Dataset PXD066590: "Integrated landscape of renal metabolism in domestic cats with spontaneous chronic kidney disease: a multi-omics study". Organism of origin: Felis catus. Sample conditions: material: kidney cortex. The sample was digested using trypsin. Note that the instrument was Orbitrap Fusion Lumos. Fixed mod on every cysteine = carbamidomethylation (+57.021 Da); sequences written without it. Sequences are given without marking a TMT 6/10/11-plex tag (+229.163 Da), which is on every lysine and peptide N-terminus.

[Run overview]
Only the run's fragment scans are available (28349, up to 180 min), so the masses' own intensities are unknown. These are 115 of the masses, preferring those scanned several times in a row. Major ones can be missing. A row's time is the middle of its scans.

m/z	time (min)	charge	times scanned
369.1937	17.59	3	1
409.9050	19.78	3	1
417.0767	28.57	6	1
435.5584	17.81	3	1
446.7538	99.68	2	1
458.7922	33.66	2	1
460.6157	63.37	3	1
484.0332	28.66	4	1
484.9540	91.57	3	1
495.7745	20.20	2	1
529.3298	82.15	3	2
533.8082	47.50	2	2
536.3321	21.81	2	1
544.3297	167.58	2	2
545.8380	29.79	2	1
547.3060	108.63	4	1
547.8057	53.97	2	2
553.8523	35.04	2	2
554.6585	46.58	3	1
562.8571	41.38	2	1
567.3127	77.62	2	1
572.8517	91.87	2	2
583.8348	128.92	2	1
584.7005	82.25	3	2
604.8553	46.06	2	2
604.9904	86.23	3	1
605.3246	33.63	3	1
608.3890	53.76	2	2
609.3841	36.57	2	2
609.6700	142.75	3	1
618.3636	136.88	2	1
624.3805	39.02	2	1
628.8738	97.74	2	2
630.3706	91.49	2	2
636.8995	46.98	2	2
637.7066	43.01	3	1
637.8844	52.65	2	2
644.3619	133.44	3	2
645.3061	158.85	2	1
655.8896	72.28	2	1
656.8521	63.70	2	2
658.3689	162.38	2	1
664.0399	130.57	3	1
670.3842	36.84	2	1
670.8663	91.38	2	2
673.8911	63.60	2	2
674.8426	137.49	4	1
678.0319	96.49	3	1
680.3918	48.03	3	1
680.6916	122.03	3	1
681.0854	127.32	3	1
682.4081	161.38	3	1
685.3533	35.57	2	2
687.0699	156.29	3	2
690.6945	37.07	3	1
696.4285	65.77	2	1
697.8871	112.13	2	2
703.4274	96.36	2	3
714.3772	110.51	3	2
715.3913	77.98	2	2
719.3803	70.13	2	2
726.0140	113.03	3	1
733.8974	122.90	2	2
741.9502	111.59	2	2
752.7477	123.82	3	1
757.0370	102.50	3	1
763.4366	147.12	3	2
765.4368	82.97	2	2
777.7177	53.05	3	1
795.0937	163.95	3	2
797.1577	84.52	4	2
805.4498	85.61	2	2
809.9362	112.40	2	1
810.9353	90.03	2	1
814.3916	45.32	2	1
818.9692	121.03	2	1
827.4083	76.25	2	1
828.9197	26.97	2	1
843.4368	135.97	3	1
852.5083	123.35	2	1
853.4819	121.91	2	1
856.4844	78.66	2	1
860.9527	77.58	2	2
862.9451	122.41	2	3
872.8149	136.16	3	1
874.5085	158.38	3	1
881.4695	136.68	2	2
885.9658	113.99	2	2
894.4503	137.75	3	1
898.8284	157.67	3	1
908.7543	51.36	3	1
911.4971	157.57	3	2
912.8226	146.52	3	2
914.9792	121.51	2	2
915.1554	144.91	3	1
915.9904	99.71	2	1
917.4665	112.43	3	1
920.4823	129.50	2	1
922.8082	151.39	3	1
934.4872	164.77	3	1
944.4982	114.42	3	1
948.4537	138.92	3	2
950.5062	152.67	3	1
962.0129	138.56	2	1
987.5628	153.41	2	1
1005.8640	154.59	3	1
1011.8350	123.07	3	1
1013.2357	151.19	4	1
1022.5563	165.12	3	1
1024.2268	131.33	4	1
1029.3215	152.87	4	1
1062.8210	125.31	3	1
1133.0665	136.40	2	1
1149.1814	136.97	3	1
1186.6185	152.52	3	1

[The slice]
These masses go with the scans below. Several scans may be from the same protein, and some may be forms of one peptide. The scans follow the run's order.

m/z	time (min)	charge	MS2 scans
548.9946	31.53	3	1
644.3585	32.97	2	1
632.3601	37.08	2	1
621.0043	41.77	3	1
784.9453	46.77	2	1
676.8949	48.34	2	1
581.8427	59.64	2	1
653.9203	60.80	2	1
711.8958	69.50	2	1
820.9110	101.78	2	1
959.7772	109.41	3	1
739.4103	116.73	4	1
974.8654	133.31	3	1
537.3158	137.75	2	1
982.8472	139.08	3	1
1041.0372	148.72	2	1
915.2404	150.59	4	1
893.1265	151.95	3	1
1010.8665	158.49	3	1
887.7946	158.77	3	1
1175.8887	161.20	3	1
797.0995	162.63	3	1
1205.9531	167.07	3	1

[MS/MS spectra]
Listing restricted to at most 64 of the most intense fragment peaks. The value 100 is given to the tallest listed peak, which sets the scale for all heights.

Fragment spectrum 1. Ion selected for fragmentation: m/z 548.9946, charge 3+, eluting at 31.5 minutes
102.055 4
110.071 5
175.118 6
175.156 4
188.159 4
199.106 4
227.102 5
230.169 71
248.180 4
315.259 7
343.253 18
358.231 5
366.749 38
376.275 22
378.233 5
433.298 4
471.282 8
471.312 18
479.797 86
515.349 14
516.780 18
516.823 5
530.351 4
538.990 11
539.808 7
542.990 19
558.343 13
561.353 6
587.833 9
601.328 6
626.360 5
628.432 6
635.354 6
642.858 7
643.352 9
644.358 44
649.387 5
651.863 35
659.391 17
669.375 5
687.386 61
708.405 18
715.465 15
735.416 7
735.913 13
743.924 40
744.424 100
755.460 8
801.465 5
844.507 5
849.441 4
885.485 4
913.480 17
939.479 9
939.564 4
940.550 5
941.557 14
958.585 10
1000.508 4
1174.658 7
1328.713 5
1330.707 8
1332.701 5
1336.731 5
Ion assignments:
- y1 +K, 376.275
- y4++ +SIR, 366.749
- y6 +PE, 958.585
- y6++, 479.797
- y8 +SE, 1174.658
- y8++, 587.833
- y9++ +Q, 651.863
- b1 +L, 343.253
- b2 +Q, 471.312
- b3 +S, 558.343
- b4 +E, 687.386
- b6 +PE, 913.480
- b7 +S, 1000.508
- b9++ +IR, 635.354
- y2-NH3, 515.349
- y3-NH3, 628.432
- y4-NH3, 715.465
- y5-NH3, 844.507
- y6-NH3, 941.557
- y6-NH3++, 471.282
- y9-H2O++, 642.858
- y9-NH3++, 643.352
- b4-H2O, 669.375
- a1, 315.259
- a3, 530.351
- a4, 659.391
- a6, 885.485
- precursor-H2O+++, 542.990
- internal EP-CO, 199.106
- internal EP, 227.102
- imm. E, 102.055
- whole tag, 230.169
Peptide candidates: {"LQSEPESIRK": "99%"}
From: Clathrin light chain (CLTA, A0ABI7WW71)

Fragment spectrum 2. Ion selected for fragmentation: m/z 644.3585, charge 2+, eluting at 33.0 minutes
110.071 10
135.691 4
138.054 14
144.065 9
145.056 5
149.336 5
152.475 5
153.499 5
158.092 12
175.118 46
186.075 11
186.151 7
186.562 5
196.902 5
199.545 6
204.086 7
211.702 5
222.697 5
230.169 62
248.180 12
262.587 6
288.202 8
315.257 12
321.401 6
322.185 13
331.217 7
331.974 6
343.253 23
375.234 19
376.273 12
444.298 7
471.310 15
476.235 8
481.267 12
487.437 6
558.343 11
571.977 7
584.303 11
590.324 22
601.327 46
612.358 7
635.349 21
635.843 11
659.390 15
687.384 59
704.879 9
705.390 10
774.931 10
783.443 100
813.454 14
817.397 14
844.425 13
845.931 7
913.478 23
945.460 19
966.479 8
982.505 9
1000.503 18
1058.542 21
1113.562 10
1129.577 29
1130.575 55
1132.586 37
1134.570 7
Relative to scan 1, the neutral mass is about 357.26 Da lighter. The peaks in common include scan 1's b1, b2, b3, b4, b6 and b7. Moved by the same mass: that scan's y6 to 601.327 (y5 here), y8 to 817.397 (y7 here).
Ion assignments:
- y1 +R, 175.118
- y2 +I, 288.202
- y3 +S, 375.234
- y5 +PE, 601.327
- y7 +SE, 817.397
- y8 +Q, 945.460
- b1 +L, 343.253
- b2 +Q, 471.310
- b3 +S, 558.343
- b4 +E, 687.384
- b6 +PE, 913.478
- b7 +S, 1000.503
- y1-NH3, 158.092
- y5-NH3, 584.303
- b7-H2O, 982.505
- a1, 315.257
- a4, 659.390
- precursor-H2O++, 635.349
- precursor-NH3++, 635.843
- whole tag, 230.169
Peptide candidates: {"LQSEPESIR": "99%"}
From: Clathrin light chain (CLTA, A0ABI7WW71)

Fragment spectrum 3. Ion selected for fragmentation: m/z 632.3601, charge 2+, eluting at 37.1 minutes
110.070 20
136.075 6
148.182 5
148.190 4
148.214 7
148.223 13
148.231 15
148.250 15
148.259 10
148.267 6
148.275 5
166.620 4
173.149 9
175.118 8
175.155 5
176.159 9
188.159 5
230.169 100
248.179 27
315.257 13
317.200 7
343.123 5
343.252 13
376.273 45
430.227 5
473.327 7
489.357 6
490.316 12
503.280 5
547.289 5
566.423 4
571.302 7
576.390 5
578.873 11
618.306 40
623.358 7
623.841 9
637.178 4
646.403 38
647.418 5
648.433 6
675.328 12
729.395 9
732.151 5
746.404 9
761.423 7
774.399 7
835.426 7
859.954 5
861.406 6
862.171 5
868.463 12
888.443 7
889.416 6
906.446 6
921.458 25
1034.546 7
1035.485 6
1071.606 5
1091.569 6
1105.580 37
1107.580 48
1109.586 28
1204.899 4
Ion assignments:
- y1 +K, 376.273
- y2 +N, 490.316
- y4 +GV, 646.403
- y5 +D, 761.423
- y6 +C, 921.458
- b1 +L, 343.252
- b2 +C, 503.280
- b3 +D, 618.306
- b4 +G, 675.328
- b5 +V, 774.399
- b6 +N, 888.443
- a1, 315.257
- a5, 746.404
- precursor-NH3++, 623.841
- whole tag, 230.169
Peptide candidates: {"LCDGVNK": "99%"}
From: Tumor necrosis factor alpha-induced protein 8 (TNFAIP8L3, A0ABI7YGM0)

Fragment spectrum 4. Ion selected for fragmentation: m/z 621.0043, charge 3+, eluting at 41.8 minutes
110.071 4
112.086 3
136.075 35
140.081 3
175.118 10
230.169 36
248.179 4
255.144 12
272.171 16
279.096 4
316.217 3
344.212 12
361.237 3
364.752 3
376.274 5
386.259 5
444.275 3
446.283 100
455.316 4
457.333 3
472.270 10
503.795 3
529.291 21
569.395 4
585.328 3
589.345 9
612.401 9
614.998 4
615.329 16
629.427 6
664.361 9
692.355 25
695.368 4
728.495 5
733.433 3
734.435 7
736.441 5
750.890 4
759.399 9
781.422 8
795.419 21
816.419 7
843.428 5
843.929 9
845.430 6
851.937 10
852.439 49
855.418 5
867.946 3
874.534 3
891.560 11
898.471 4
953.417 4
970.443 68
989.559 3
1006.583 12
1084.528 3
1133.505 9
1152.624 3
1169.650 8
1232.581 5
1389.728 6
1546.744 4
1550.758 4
Ion assignments:
- y1 +R, 175.118
- y2 +P, 272.171
- y3 +K, 629.427
- y4 +V, 728.495
- y4++, 364.752
- y5 +Y, 891.560
- y5++, 446.283
- y6 +D, 1006.583
- y6++, 503.795
- y7 +Y, 1169.650
- y7++, 585.328
- y9 +GY, 1389.728
- y9++, 695.368
- y10++ +Q, 759.399
- b1 +N, 344.212
- b2 +Q, 472.270
- b3 +G, 529.291
- b4 +Y, 692.355
- b5 +Y, 855.418
- b6 +D, 970.443
- b7 +Y, 1133.505
- b8 +V, 1232.581
- b9++ +K, 795.419
- y2-NH3, 255.144
- y3-NH3, 612.401
- y5-NH3, 874.534
- y6-NH3, 989.559
- y7-NH3, 1152.624
- y10-NH3++, 750.890
- b6-NH3, 953.417
- a1, 316.217
- a2, 444.275
- a4, 664.361
- precursor-H2O+++, 614.998
- precursor-NH3+++, 615.329
- internal YD, 279.096
- internal KP, 455.316
- internal VK, 457.333
- imm. R-NH3, 112.086
- imm. Y, 136.075
- whole tag, 230.169
Peptide candidates: {"NQGYYDYVKPR": "99%"}
From: 2-oxoglutarate dehydrogenase complex component E1 (OGDH, A0ABI7XT75)

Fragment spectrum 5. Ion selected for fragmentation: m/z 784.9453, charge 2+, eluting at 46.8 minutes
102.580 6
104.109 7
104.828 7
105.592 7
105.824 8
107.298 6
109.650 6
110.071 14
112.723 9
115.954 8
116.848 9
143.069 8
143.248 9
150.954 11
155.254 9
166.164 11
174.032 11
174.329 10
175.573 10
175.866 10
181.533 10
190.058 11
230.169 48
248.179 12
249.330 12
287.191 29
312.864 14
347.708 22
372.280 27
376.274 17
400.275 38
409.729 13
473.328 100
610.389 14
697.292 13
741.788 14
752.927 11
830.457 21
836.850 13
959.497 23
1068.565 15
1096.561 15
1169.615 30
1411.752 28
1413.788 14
Ion assignments:
- y1 +K, 376.274
- y2 +P, 473.328
- y3 +H, 610.389
- y8, 1169.615
- b1 +G, 287.191
- b2 +L, 400.275
- b6, 830.457
- b7 +E, 959.497
- b8 +H, 1096.561
- a2, 372.280
- a8, 1068.565
- internal PEGFEH, 697.292
- imm. H, 110.071
- whole tag, 230.169
Peptide candidates: {"GLPEGFEHPK": "99%"}
From: FAD/NAD(P)-binding domain-containing protein (CBLIF, A0ABI7X8H4)

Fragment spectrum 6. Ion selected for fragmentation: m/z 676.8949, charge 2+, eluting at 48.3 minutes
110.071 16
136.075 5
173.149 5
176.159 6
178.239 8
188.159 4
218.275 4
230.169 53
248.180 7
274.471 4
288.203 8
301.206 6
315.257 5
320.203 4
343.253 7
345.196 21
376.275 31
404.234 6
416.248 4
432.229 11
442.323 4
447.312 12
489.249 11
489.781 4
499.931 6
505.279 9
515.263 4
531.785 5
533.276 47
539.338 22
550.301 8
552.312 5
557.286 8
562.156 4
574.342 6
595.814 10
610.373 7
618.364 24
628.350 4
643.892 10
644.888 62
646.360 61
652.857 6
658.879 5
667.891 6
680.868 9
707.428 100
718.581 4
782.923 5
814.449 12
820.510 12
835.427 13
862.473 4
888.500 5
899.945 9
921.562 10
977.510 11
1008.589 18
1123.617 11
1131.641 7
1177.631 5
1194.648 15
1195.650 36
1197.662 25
Ion assignments:
- y1 +K, 376.275
- y2 +Y, 539.338
- y3 +A, 610.373
- y4 +P, 707.428
- y5 +L, 820.510
- y6 +T, 921.562
- y7 +S, 1008.589
- b1 +D, 345.196
- b2 +S, 432.229
- b3 +T, 533.276
- b4 +L, 646.360
- b6 +PA, 814.449
- b7 +Y, 977.510
- b3-H2O, 515.263
- b4-H2O, 628.350
- a2, 404.234
- a3, 505.279
- a4, 618.364
- precursor-H2O++, 667.891
- imm. Y, 136.075
- whole tag, 230.169
Peptide candidates: {"DSTLPAYK": "99%"}
From: Large ribosomal subunit protein uL3m (MRPL3, A0ABI7ZCW4)

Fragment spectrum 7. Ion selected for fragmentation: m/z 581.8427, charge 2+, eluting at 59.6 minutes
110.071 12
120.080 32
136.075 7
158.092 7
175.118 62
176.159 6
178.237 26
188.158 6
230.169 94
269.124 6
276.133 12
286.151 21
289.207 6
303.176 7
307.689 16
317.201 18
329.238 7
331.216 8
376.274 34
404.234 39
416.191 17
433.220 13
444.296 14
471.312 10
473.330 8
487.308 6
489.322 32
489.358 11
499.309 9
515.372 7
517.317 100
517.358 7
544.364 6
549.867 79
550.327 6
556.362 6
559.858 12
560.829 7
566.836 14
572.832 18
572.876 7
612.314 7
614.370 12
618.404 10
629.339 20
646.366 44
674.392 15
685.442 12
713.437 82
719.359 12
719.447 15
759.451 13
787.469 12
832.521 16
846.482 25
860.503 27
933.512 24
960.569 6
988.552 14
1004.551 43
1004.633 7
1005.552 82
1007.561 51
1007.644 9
Ion assignments:
- y1 +R, 175.118
- y2 +Q, 303.176
- y5 +VML, 646.366
- y6 +L, 759.451
- y7 +S, 846.482
- b1 +S, 317.201
- b2 +S, 404.234
- b3 +L, 517.317
- b6 +VML, 860.503
- y1-NH3, 158.092
- y2-NH3, 286.151
- y5-NH3, 629.339
- b3-H2O, 499.309
- a1, 289.207
- a3, 489.322
- precursor-H2O++, 572.832
- whole tag, 230.169
Peptide candidates: {"SSLVMLQR": "65%"}
From: VASt domain-containing protein (GRAMD1C, A0ABI7XIG8), if the peptide is right

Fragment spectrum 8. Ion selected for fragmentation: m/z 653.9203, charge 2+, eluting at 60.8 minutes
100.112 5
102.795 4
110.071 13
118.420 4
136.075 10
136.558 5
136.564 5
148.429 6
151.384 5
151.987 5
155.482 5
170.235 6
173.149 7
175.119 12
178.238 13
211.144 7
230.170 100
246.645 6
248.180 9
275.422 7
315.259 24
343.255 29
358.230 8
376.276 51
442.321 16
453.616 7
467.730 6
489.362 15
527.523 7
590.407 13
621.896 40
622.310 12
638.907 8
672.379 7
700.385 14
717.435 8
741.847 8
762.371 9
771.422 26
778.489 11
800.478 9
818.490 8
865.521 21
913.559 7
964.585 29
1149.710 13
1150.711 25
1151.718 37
Ion assignments:
- y1 +K, 376.276
- y2 +I, 489.362
- y3 +T, 590.407
- y5 +TS, 778.489
- y6 +S, 865.521
- y7 +V, 964.585
- b1 +L, 343.255
- b2 +V, 442.321
- b5 +STS, 717.435
- b6 +T, 818.490
- b6-H2O, 800.478
- b7-H2O, 913.559
- a1, 315.259
- whole tag, 230.170
Peptide candidates: {"LVSTSTIK": "99%"}
From: Myosin XVB (TRAF3IP3, A0ABI8AM59)

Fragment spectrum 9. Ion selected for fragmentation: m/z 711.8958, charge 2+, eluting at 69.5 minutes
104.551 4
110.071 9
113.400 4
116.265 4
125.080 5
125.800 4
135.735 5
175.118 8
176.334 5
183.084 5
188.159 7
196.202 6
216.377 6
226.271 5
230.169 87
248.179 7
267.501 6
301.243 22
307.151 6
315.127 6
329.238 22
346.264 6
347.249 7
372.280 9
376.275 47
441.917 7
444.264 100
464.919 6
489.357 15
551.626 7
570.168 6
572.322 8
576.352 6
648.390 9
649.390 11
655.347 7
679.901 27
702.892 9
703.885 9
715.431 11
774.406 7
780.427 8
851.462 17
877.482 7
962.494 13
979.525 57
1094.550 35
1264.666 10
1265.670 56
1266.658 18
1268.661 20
Ion assignments:
- y1 +K, 376.275
- y2 +L, 489.357
- y3 +C, 649.390
- y4 +M, 780.427
- y5 +A, 851.462
- y6 +Q, 979.525
- y7 +N(deam), 1094.550
- b1 +V, 329.238
- b2 +N(deam), 444.264
- b3 +Q, 572.322
- b5 +AM, 774.406
- y6-NH3, 962.494
- a1, 301.243
- precursor-H2O++, 702.892
- internal N(deam)QA, 315.127
- whole tag, 230.169
Peptide candidates: {"VN(deam)QAMCLK": "99%"}
From: L-gulonate 3-dehydrogenase (CRYL1, A0ABI7YSW0)

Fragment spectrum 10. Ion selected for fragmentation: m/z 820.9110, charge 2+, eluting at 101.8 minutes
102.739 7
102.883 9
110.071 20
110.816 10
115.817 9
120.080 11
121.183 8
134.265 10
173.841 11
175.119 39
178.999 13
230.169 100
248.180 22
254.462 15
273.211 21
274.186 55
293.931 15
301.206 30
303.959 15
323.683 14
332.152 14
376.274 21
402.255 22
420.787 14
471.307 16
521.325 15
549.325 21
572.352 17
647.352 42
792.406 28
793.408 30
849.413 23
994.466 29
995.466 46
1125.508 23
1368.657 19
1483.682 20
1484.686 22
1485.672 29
Ion assignments:
- y1 +R, 175.119
- y2 +V, 274.186
- y5 +MLE, 647.352
- y7 +SD, 849.413
- b1 +A, 301.206
- b2 +T, 402.255
- b3 +F, 549.325
- b5 +QD, 792.406
- b7 +SD, 994.466
- b8 +M, 1125.508
- a1, 273.211
- a3, 521.325
- imm. F, 120.080
- whole tag, 230.169
Peptide candidates: {"ATFQDSDMLEVR": "99%"}
From: Dihydroorotate dehydrogenase (quinone), mitochondrial (DHODH, A0ABI7WE79)

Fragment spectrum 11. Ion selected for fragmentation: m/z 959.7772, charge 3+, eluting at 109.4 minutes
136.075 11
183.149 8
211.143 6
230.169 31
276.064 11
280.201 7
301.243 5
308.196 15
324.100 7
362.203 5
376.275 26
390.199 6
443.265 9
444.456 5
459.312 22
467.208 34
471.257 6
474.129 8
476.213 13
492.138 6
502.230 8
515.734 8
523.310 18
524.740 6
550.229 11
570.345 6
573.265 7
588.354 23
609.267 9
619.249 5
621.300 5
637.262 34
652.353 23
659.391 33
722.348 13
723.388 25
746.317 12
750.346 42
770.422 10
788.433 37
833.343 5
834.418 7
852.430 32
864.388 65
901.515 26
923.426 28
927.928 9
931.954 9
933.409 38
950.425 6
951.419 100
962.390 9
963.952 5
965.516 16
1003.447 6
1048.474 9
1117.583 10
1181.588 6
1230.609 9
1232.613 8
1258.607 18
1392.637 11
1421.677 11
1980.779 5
Ion assignments:
- y1 +K, 376.275
- y2 +M(ox), 523.310
- y3 +E, 652.353
- y4 +A, 723.388
- y5 +E, 852.430
- y6 +I, 965.516
- y8 +SE, 1181.588
- y14++, 963.952
- b1 +C, 390.199
- b2 +C, 550.229
- b3 +S, 637.262
- b4 +I, 750.346
- b5 +N, 864.388
- b6 +S, 951.419
- b7 +P, 1048.474
- b9 +PL, 1258.607
- b10 +Y, 1421.677
- y2-CH4SO, 459.312
- y3-CH4SO, 588.354
- y4-CH4SO, 659.391
- y5-CH4SO, 788.433
- y5-H2O, 834.418
- y6-CH4SO, 901.515
- y9-CH4SO, 1232.613
- y14-CH4SO++, 931.954
- b3-H2O, 619.249
- b6-H2O, 933.409
- a3, 609.267
- a4, 722.348
- a6, 923.426
- a9, 1230.609
- internal PL-CO, 183.149
- internal PL, 211.143
- internal CD, 276.064
- internal PPL, 308.196
- internal YC, 324.100
- internal PPLY, 471.257
- internal CDSE, 492.138
- internal PPLYCD, 746.317
- imm. Y, 136.075
- whole tag, 230.169
Peptide candidates: {"CCSINSPPLYCDSEIEAEM(ox)K": "99%"}
From: Vitamin D-binding protein (GC, A0ABI7XRM3)

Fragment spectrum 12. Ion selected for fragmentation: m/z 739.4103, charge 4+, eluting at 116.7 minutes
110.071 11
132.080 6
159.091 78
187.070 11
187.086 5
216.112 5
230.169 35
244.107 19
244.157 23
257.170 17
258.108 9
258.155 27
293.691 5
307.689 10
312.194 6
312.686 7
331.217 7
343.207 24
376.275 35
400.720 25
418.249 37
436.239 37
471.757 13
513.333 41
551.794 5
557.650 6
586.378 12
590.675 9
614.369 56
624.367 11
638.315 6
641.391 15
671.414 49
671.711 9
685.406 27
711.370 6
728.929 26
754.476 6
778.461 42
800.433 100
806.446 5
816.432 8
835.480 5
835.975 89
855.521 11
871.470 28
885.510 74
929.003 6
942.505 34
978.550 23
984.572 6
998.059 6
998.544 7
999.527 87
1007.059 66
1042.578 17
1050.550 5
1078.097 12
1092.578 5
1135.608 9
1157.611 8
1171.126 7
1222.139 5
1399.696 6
Ion assignments:
- y1 +K, 376.275
- y2 +H, 513.333
- y2++, 257.170
- y3 +Q, 641.391
- y4 +L, 754.476
- y5 +T, 855.521
- y6 +E, 984.572
- y7++ +K, 671.414
- y8++ +D, 728.929
- y9++ +V, 778.461
- y10++ +D, 835.975
- y10+++, 557.650
- y11++ +V, 885.510
- y11+++, 590.675
- y12++ +W, 978.550
- y13++ +G, 1007.059
- y13+++, 671.711
- y14++ +A, 1042.578
- y15++ +A, 1078.097
- y16++ +D, 1135.608
- y17++ +A, 1171.126
- b1 +T, 331.217
- b2 +S, 418.249
- b4 +PV, 614.369
- b5 +A, 685.406
- b6 +D, 800.433
- b7 +A, 871.470
- b8 +A, 942.505
- b9 +G, 999.527
- b12 +WVD, 1399.696
- b16++, 1050.550
- b18++ +TL, 1157.611
- y3-NH3, 624.367
- y3-NH3++, 312.686
- y13-H2O++, 998.059
- y13-NH3++, 998.544
- a4, 586.378
- internal AD, 187.070
- internal GW-CO, 216.112
- internal GW, 244.107
- internal ADA, 258.108
- imm. H, 110.071
- imm. W, 159.091
- whole tag, 230.169
Peptide candidates: {"TSPVADAAGWVDVDKETLQHK": "99%"}
From: FAD/NAD(P)-binding domain-containing protein (CBLIF, A0ABI7X8H4)

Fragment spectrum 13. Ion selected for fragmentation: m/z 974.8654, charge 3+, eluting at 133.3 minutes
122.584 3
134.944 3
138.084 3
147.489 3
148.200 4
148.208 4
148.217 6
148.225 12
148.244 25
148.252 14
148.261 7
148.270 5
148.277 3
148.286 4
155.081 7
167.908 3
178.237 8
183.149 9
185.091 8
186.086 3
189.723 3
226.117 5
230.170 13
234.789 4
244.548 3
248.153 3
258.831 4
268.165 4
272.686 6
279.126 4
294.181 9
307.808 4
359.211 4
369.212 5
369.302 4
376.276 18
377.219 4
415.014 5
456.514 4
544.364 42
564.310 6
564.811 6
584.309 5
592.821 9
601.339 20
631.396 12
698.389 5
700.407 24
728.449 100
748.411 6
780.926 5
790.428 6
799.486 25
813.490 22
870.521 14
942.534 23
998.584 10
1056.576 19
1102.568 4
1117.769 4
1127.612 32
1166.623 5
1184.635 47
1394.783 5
Ion assignments:
- y1 +K, 376.276
- y3 +PA, 544.364
- y3++, 272.686
- y4 +S, 631.396
- y5 +P, 728.449
- y6 +A, 799.486
- y7 +A, 870.521
- y9 +GA, 998.584
- y10++ +E, 564.310
- y11++ +G, 592.821
- b1 +E, 359.211
- b3 +IE, 601.339
- b4 +V, 700.407
- b5 +L, 813.490
- b6 +E, 942.534
- b7 +N, 1056.576
- b8 +A, 1127.612
- b9 +G, 1184.635
- y11-NH3++, 584.309
- b9-H2O, 1166.623
- internal GP, 155.081
- internal PS, 185.091
- internal NA, 186.086
- internal AGP, 226.117
- internal GPL, 268.165
- internal GPLT, 369.212
- whole tag, 230.170
- y10++ isotope, 564.811
Peptide candidates: {"EIEVLENAGPLTTAAGEGAAAPSPAK": "99%"}
From: Paralemmin-1 (PALM, A0ABI8A3Z7)

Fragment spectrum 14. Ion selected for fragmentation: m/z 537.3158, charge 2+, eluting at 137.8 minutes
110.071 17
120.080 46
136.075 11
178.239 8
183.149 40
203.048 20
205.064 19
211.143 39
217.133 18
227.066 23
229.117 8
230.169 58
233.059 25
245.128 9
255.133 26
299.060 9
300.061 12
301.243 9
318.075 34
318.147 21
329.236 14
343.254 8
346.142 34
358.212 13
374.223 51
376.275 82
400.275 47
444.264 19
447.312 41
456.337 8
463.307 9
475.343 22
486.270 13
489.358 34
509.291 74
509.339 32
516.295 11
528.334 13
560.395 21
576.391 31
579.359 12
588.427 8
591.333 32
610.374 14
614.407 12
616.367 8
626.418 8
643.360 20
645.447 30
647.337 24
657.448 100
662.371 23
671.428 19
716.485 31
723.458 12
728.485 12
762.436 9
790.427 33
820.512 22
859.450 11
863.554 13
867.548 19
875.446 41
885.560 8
Ion assignments: nothing assigned
Peptide candidates: unidentified

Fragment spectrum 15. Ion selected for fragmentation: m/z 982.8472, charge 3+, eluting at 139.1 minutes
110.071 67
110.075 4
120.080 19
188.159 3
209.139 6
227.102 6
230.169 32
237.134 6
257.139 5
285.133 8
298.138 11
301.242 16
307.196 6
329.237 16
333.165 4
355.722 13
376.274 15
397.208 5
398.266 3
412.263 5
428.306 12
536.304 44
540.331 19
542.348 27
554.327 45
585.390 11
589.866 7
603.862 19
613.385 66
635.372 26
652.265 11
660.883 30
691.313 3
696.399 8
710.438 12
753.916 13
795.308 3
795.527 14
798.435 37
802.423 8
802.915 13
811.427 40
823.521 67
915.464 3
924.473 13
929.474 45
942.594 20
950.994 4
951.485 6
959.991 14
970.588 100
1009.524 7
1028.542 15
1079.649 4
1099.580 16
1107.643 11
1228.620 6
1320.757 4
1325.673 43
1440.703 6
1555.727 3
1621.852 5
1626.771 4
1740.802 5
Ion assignments:
- y1 +K, 376.274
- y2 +C, 536.304
- y3 +V, 635.372
- y4 +Y, 798.435
- y5 +M, 929.474
- y6 +V, 1028.542
- y7 +A, 1099.580
- y8 +E, 1228.620
- y9 +P, 1325.673
- y10 +D, 1440.703
- y11 +D, 1555.727
- y12 +A, 1626.771
- y13 +N, 1740.802
- b1 +V, 329.237
- b2 +V, 428.306
- b3 +N, 542.348
- b4 +A, 613.385
- b5 +P, 710.438
- b6 +I, 823.521
- b7 +F, 970.588
- b8 +H, 1107.643
- b8++, 554.327
- b9++ +V, 603.862
- b10 +N, 1320.757
- b10++, 660.883
- b11++ +A, 696.399
- b12++ +D, 753.916
- b13 +D, 1621.852
- b13++, 811.427
- b15++ +PE, 924.473
- b16++ +A, 959.991
- b17++ +V, 1009.524
- b13-H2O++, 802.423
- b13-NH3++, 802.915
- b15-H2O++, 915.464
- b16-H2O++, 950.994
- b16-NH3++, 951.485
- a1, 301.242
- a4, 585.390
- a6, 795.527
- a7, 942.594
- a8, 1079.649
- internal HV-CO, 209.139
- internal PE, 227.102
- internal HV, 237.134
- internal FH-CO, 257.139
- internal FH, 285.133
- internal PEA, 298.138
- internal PEAV, 397.208
- internal PEAVMY, 691.313
- imm. H, 110.071
- imm. F, 120.080
- whole tag, 230.169
Peptide candidates: {"VVNAPIFHVNADDPEAVMYVCK": "99%"}
From: 2-oxoglutarate dehydrogenase complex component E1 (OGDH, A0ABI7XT75)

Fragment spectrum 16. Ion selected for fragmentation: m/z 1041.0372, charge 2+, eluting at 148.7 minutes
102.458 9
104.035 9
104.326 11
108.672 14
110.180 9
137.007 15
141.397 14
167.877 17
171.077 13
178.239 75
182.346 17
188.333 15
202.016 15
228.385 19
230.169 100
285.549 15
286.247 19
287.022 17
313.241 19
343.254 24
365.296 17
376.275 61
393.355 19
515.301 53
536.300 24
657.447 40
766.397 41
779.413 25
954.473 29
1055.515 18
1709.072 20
Ion assignments:
- y1 +K, 376.275
- y2 +C, 536.300
- y4 +TE, 766.397
- b1 +I, 343.254
- b3 +GD, 515.301
- b6 +EYF, 954.473
- b7 +T, 1055.515
- whole tag, 230.169
Peptide candidates: {"IGDEYFTFITECK": "99%"}
From: T-complex protein 1 subunit gamma (CCT3, A0ABI7XF76)

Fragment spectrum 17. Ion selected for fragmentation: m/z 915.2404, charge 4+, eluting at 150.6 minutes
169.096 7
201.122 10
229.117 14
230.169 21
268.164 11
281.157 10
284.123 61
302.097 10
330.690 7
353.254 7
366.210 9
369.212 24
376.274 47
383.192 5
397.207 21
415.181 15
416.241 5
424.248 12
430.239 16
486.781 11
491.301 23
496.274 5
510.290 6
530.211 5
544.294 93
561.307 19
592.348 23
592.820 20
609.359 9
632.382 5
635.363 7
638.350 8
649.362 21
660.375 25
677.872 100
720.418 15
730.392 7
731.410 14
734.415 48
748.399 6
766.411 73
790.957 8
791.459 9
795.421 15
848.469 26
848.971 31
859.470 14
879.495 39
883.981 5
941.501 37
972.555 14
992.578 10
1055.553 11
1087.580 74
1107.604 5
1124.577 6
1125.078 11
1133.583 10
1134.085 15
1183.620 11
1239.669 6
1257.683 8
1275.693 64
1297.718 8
Ion assignments:
- y1 +K, 376.274
- y2 +D, 491.301
- y3 +T, 592.348
- y5 +SS, 766.411
- y6 +I, 879.495
- y7 +I, 992.578
- y8 +D, 1107.604
- y10 +PA, 1275.693
- y10++, 638.350
- y30+++, 1124.577
- b2 +GH, 424.248
- b3 +H, 561.307
- b3++, 281.157
- b4 +V, 660.375
- b4++, 330.690
- b5 +A, 731.410
- b5++, 366.210
- b6 +Q, 859.470
- b6++, 430.239
- b7 +L, 972.555
- b7++, 486.781
- b8 +D, 1087.580
- b8++, 544.294
- b9++ +P, 592.820
- b10 +L, 1297.718
- b10++, 649.362
- b11++ +G, 677.872
- b12++ +I, 734.415
- b13++ +L, 790.957
- b14++ +D, 848.469
- b15++ +A, 883.981
- b16++ +D, 941.501
- b18++ +LD, 1055.553
- y5-H2O, 748.399
- y10-H2O, 1257.683
- b20-H2O++, 1133.583
- b20-NH3++, 1134.085
- a4, 632.382
- internal PA, 169.096
- internal IS, 201.122
- internal LD, 229.117
- internal PLG, 268.164
- internal PAD, 284.123
- internal DAD, 302.097
- internal DPLG, 383.192
- internal PADI, 397.207
- internal LDAD, 415.181
- internal PADII, 510.290
- internal PLGILD, 609.359
- whole tag, 230.169
- b13++ isotope, 791.459
- b14++ isotope, 848.971
Peptide candidates: {"GHHVAQLDPLGILDADLDSSVPADIISSTDK": "99%"}
From: 2-oxoglutarate dehydrogenase complex component E1 (OGDH, A0ABI7XT75)

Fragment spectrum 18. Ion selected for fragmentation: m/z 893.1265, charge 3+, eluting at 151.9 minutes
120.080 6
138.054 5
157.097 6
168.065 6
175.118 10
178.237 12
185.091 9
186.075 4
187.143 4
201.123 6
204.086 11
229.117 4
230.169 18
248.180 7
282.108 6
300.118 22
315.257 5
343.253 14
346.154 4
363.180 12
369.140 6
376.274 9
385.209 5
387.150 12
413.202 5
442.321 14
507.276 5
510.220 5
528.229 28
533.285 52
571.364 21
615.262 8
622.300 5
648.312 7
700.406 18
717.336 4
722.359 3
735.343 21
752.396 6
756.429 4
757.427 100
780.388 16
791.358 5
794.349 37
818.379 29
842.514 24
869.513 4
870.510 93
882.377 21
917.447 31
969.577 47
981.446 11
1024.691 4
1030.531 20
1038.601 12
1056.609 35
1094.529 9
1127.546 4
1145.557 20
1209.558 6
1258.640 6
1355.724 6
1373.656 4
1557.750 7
Ion assignments:
- y1 +R, 175.118
- y3 +GM, 363.180
- y5 +GL, 533.285
- y6 +D, 648.312
- y7 +S, 735.343
- y8 +M(ox), 882.377
- y9 +V, 981.446
- y10 +L, 1094.529
- y11 +D, 1209.558
- b1 +L, 343.253
- b2 +V, 442.321
- b3 +E, 571.364
- b4 +E, 700.406
- b5 +G, 757.427
- b6 +I, 870.510
- b7 +V, 969.577
- b8 +S, 1056.609
- b11 +PSD, 1355.724
- y3-NH3, 346.154
- y7-H2O, 717.336
- y8-CH4SO, 818.379
- y9-CH4SO, 917.447
- y10-CH4SO, 1030.531
- y11-CH4SO, 1145.557
- y12-CH4SO, 1258.640
- y15-CH4SO, 1557.750
- b8-H2O, 1038.601
- a1, 315.257
- a6, 842.514
- internal SP-CO, 157.097
- internal SP, 185.091
- internal VE-CO, 201.123
- internal VE, 229.117
- internal PSD-H2O, 282.108
- internal PSD, 300.118
- internal SPSD, 387.150
- internal PSDL, 413.202
- internal PSDLD, 528.229
- whole tag, 230.169
Peptide candidates: {"LVEEGIVSPSDLDLVM(ox)SDGLGMR": "99%"}
From: L-gulonate 3-dehydrogenase (CRYL1, A0ABI7YSW0)

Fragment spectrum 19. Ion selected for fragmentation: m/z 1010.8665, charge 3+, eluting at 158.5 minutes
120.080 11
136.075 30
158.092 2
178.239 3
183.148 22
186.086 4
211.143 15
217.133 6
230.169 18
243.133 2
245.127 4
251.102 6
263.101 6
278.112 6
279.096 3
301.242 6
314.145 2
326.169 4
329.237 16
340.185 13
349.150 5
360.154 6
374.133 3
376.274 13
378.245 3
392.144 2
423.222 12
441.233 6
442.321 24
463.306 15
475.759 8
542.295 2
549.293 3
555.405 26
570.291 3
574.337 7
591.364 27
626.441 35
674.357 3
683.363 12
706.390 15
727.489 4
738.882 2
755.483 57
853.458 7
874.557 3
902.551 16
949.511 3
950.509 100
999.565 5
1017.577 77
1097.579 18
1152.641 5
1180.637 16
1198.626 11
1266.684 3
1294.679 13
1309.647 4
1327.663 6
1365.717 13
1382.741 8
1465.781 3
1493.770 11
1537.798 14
Ion assignments:
- y1 +K, 376.274
- y2 +S, 463.306
- y3 +Q, 591.364
- y4 +D, 706.390
- y5 +F, 853.458
- y6 +P, 950.509
- y6++, 475.759
- y7 +F, 1097.579
- y7++, 549.293
- y8 +T, 1198.626
- y9 +E, 1327.663
- y11 +PL, 1537.798
- b1 +V, 329.237
- b2 +I, 442.321
- b3 +L, 555.405
- b4 +A, 626.441
- b5 +E, 755.483
- b6 +F, 902.551
- b7 +D, 1017.577
- b8 +Y, 1180.637
- b9 +N, 1294.679
- b10 +A, 1365.717
- b11 +Q, 1493.770
- y3-NH3, 574.337
- y9-H2O, 1309.647
- b7-H2O, 999.565
- a1, 301.242
- a5, 727.489
- a6, 874.557
- a8, 1152.641
- a9, 1266.684
- a11, 1465.781
- internal NA-CO, 158.092
- internal PL-CO, 183.148
- internal NA, 186.086
- internal PL, 211.143
- internal FP-CO, 217.133
- internal LE, 243.133
- internal FP, 245.127
- internal DY-CO, 251.102
- internal FD, 263.101
- internal YN, 278.112
- internal DY, 279.096
- internal NAQ, 314.145
- internal PLE, 340.185
- internal YNA, 349.150
- internal PFD, 360.154
- internal EFD-H2O, 374.133
- internal EFD, 392.144
- internal PLET, 441.233
- imm. F, 120.080
- imm. Y, 136.075
- whole tag, 230.169
Peptide candidates: {"VILAEFDYNAQPLETFPFDQSK": "99%"}
From: FAD/NAD(P)-binding domain-containing protein (CBLIF, A0ABI7X8H4)

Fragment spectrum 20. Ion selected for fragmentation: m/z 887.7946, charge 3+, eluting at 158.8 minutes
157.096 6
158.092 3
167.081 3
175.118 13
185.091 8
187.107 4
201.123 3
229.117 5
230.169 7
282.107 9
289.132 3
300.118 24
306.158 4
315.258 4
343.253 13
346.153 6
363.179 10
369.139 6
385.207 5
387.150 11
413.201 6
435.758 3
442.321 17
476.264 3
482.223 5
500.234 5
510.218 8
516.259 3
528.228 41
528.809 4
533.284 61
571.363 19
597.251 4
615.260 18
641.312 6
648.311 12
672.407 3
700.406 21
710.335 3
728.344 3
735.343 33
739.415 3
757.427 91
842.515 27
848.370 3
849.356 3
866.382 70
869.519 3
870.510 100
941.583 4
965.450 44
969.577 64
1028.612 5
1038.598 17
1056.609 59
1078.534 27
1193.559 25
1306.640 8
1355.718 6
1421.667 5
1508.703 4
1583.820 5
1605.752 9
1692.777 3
Relative to scan 18, the neutral mass is about 16.00 Da lighter. Recurring here: scan 18's b7, b8, b11, y1, y3, y5, y6 and y7. Moved by the same mass: that scan's y8 to 866.382, y9 to 965.450, y10 to 1078.534, y11 to 1193.559.
Ion assignments:
- y1 +R, 175.118
- y2 +M, 306.158
- y3 +G, 363.179
- y4 +L, 476.264
- y5 +G, 533.284
- y6 +D, 648.311
- y7 +S, 735.343
- y8 +M, 866.382
- y9 +V, 965.450
- y10 +L, 1078.534
- y11 +D, 1193.559
- y12 +L, 1306.640
- y13 +D, 1421.667
- y14 +S, 1508.703
- y15 +P, 1605.752
- y16 +S, 1692.777
- b1 +L, 343.253
- b2 +V, 442.321
- b3 +E, 571.363
- b4 +E, 700.406
- b5 +G, 757.427
- b6 +I, 870.510
- b7 +V, 969.577
- b8 +S, 1056.609
- b11 +PSD, 1355.718
- b13 +LD, 1583.820
- y1-NH3, 158.092
- y2-NH3, 289.132
- y3-NH3, 346.153
- y5-NH3, 516.259
- y8-H2O, 848.370
- y8-NH3, 849.356
- b5-H2O, 739.415
- b8-H2O, 1038.598
- a1, 315.258
- a4, 672.407
- a6, 842.515
- a7, 941.583
- a8, 1028.612
- internal SP-CO, 157.096
- internal SP-H2O, 167.081
- internal SP, 185.091
- internal VS, 187.107
- internal VE-CO, 201.123
- internal VE, 229.117
- internal PSD-H2O, 282.107
- internal PSD, 300.118
- internal SPSD, 387.150
- internal PSDL, 413.201
- internal PSDLD, 528.228
- internal PSDLDL, 641.312
- whole tag, 230.169
Peptide candidates: {"LVEEGIVSPSDLDLVMSDGLGMR": "99%"}
From: L-gulonate 3-dehydrogenase (CRYL1, A0ABI7YSW0)

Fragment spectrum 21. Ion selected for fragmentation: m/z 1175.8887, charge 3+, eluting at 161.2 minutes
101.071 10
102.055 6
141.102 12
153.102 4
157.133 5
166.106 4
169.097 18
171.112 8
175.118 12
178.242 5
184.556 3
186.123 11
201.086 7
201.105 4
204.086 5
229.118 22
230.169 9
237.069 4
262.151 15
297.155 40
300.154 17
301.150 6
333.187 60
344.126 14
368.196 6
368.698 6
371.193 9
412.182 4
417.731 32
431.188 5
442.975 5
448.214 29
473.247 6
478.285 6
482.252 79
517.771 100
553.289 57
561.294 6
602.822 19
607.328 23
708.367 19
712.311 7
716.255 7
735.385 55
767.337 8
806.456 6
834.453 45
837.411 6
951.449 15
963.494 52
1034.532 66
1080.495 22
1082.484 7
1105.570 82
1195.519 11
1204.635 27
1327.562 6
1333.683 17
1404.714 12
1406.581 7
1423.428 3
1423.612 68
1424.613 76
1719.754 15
Ion assignments:
- y1 +R, 175.118
- y2 +S, 262.151
- y3 +A, 333.187
- y4 +D, 448.214
- y5 +I, 561.294
- y6 +F, 708.367
- y7 +E, 837.411
- y8 +N, 951.449
- y9 +E, 1080.495
- y10 +D, 1195.519
- y12 +PM, 1423.612
- y12++, 712.311
- y15 +PAQ, 1719.754
- b2 +FT, 478.285
- b3 +E, 607.328
- b4 +Q, 735.385
- b5 +V, 834.453
- b6 +E, 963.494
- b7 +A, 1034.532
- b8 +A, 1105.570
- b9 +V, 1204.635
- b10 +E, 1333.683
- b11 +A, 1404.714
- y4-NH3, 431.188
- y12-NH3, 1406.581
- y13-H2O++, 767.337
- a5, 806.456
- internal PA-CO, 141.102
- internal PA, 169.097
- internal AV, 171.112
- internal EA, 201.086
- internal VE, 229.118
- internal PAQ, 297.155
- internal VEA, 300.154
- internal PMD, 344.126
- internal VEAA, 371.193
- internal DPAQ, 412.182
- internal PMDENE, 716.255
- imm. Q, 101.071
- imm. E, 102.055
- whole tag, 230.169
- y12 isotope, 1424.613
Peptide candidates: {"FTEQVEAAVEALSSDPAQPMDENEFIDASR": "99%"}
From: Catenin alpha 1 (CTNNA1, A0ABI7ZCV9)

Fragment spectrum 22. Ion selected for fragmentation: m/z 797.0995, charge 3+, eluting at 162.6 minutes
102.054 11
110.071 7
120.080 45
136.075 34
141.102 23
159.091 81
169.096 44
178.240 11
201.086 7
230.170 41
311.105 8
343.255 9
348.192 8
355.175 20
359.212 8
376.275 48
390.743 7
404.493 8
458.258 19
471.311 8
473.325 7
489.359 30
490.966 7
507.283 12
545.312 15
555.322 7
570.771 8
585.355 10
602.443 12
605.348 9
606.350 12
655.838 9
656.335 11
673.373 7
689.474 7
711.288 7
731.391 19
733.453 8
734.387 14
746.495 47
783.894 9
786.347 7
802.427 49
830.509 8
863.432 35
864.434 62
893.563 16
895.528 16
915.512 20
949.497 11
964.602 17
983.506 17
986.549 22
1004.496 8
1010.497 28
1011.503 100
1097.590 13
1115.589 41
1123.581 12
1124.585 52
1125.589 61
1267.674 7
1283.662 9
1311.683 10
Ion assignments:
- y1 +K, 376.275
- y2 +L, 489.359
- y3 +L, 602.443
- y4 +S, 689.474
- y5 +G, 746.495
- y6 +F, 893.563
- y7 +A, 964.602
- b3 +TVD, 545.312
- b4 +W, 731.391
- b5 +A, 802.427
- b6 +L, 915.512
- b7 +A, 986.549
- b8 +E, 1115.589
- b8-H2O, 1097.590
- imm. E, 102.054
- imm. F, 120.080
- imm. Y, 136.075
- imm. W, 159.091
- whole tag, 230.170
Peptide candidates: {"TVDWALAEYM(ox)AFGSLLK": "99%"}
From: 2-oxoglutarate dehydrogenase complex component E1 (OGDH, A0ABI7XT75)

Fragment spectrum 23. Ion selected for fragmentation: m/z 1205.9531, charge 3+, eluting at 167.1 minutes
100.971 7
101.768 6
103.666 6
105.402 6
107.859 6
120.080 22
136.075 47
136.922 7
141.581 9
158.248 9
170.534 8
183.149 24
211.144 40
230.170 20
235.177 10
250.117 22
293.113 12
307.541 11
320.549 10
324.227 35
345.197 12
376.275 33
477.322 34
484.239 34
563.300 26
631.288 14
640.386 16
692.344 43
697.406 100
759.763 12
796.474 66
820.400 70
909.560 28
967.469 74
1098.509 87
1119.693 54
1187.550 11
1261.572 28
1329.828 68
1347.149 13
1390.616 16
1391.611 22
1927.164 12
Ion assignments:
- y1 +K, 376.275
- y2 +T, 477.322
- y3 +Y, 640.386
- y4 +G, 697.406
- y5 +V, 796.474
- y6 +L, 909.560
- y8 +PL, 1119.693
- y10 +PL, 1329.828
- b1 +D, 345.197
- b3 +FA, 563.300
- b4 +E, 692.344
- b5 +Q, 820.400
- b6 +F, 967.469
- b7 +M, 1098.509
- b8 +Y, 1261.572
- b9 +E, 1390.616
- internal PL-CO, 183.149
- internal PL, 211.144
- internal YE, 293.113
- internal LPL, 324.227
- imm. F, 120.080
- imm. Y, 136.075
- whole tag, 230.170
- b9 isotope, 1391.611
Peptide candidates: {"DFAEQFMYEYSINYGQAPLPLLVGYTK": "99%"}
From: Vitamin D-binding protein (GC, A0ABI7XRM3)

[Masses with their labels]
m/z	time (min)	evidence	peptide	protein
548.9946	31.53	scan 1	LQSEPESIRK	CLTA
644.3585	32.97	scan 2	LQSEPESIR	CLTA
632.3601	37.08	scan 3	LCDGVNK	TNFAIP8L3
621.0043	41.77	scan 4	NQGYYDYVKPR	OGDH
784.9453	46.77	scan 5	GLPEGFEHPK	CBLIF
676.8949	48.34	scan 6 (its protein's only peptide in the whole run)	DSTLPAYK	MRPL3 (rests on one peptide)
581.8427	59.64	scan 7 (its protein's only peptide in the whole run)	SSLVMLQR (uncertain)	GRAMD1C, if the peptide is right (rests on one peptide)
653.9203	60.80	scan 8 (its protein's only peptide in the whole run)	LVSTSTIK	TRAF3IP3 (rests on one peptide)
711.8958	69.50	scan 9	VN(deam)QAMCLK	CRYL1
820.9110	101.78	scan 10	ATFQDSDMLEVR	DHODH
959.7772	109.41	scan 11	CCSINSPPLYCDSEIEAEM(ox)K	Vitamin D-binding protein (A0ABI7XRM3)
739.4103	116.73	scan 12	TSPVADAAGWVDVDKETLQHK	CBLIF
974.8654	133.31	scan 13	EIEVLENAGPLTTAAGEGAAAPSPAK	PALM
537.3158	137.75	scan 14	not assigned	-
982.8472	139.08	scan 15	VVNAPIFHVNADDPEAVMYVCK	OGDH
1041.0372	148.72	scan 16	IGDEYFTFITECK	CCT3
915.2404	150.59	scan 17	GHHVAQLDPLGILDADLDSSVPADIISSTDK	OGDH
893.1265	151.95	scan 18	LVEEGIVSPSDLDLVM(ox)SDGLGMR	CRYL1
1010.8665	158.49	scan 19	VILAEFDYNAQPLETFPFDQSK	CBLIF
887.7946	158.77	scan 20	LVEEGIVSPSDLDLVMSDGLGMR	CRYL1
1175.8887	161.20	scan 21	FTEQVEAAVEALSSDPAQPMDENEFIDASR	CTNNA1
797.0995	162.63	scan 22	TVDWALAEYM(ox)AFGSLLK	OGDH
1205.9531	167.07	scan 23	DFAEQFMYEYSINYGQAPLPLLVGYTK	Vitamin D-binding protein (A0ABI7XRM3)

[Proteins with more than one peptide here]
- Scans 1 and 2: 2 peptides of Clathrin light chain (CLTA, A0ABI7WW71). These scans cover residues 103-112 of its 248 residues.
- Scans 4, 15, 17 and 22: 4 peptides of 2-oxoglutarate dehydrogenase complex component E1 (OGDH, A0ABI7XT75). These scans cover residues 152-182, 478-499, 661-677 and 973-983 of its 1034 residues.
- Scans 5, 12 and 19: 3 peptides of FAD/NAD(P)-binding domain-containing protein (CBLIF, A0ABI7X8H4). These scans cover residues 233-242, 383-403 and 465-486 of its 527 residues.
- Scans 9, 18 and 20: 2 peptides of L-gulonate 3-dehydrogenase (CRYL1, A0ABI7YSW0). These scans cover residues 209-231 and 280-287 of its 319 residues.
- Scans 11 and 23: 2 peptides of Vitamin D-binding protein (GC, A0ABI7XRM3). These scans cover residues 154-180 and 452-471 of its 474 residues.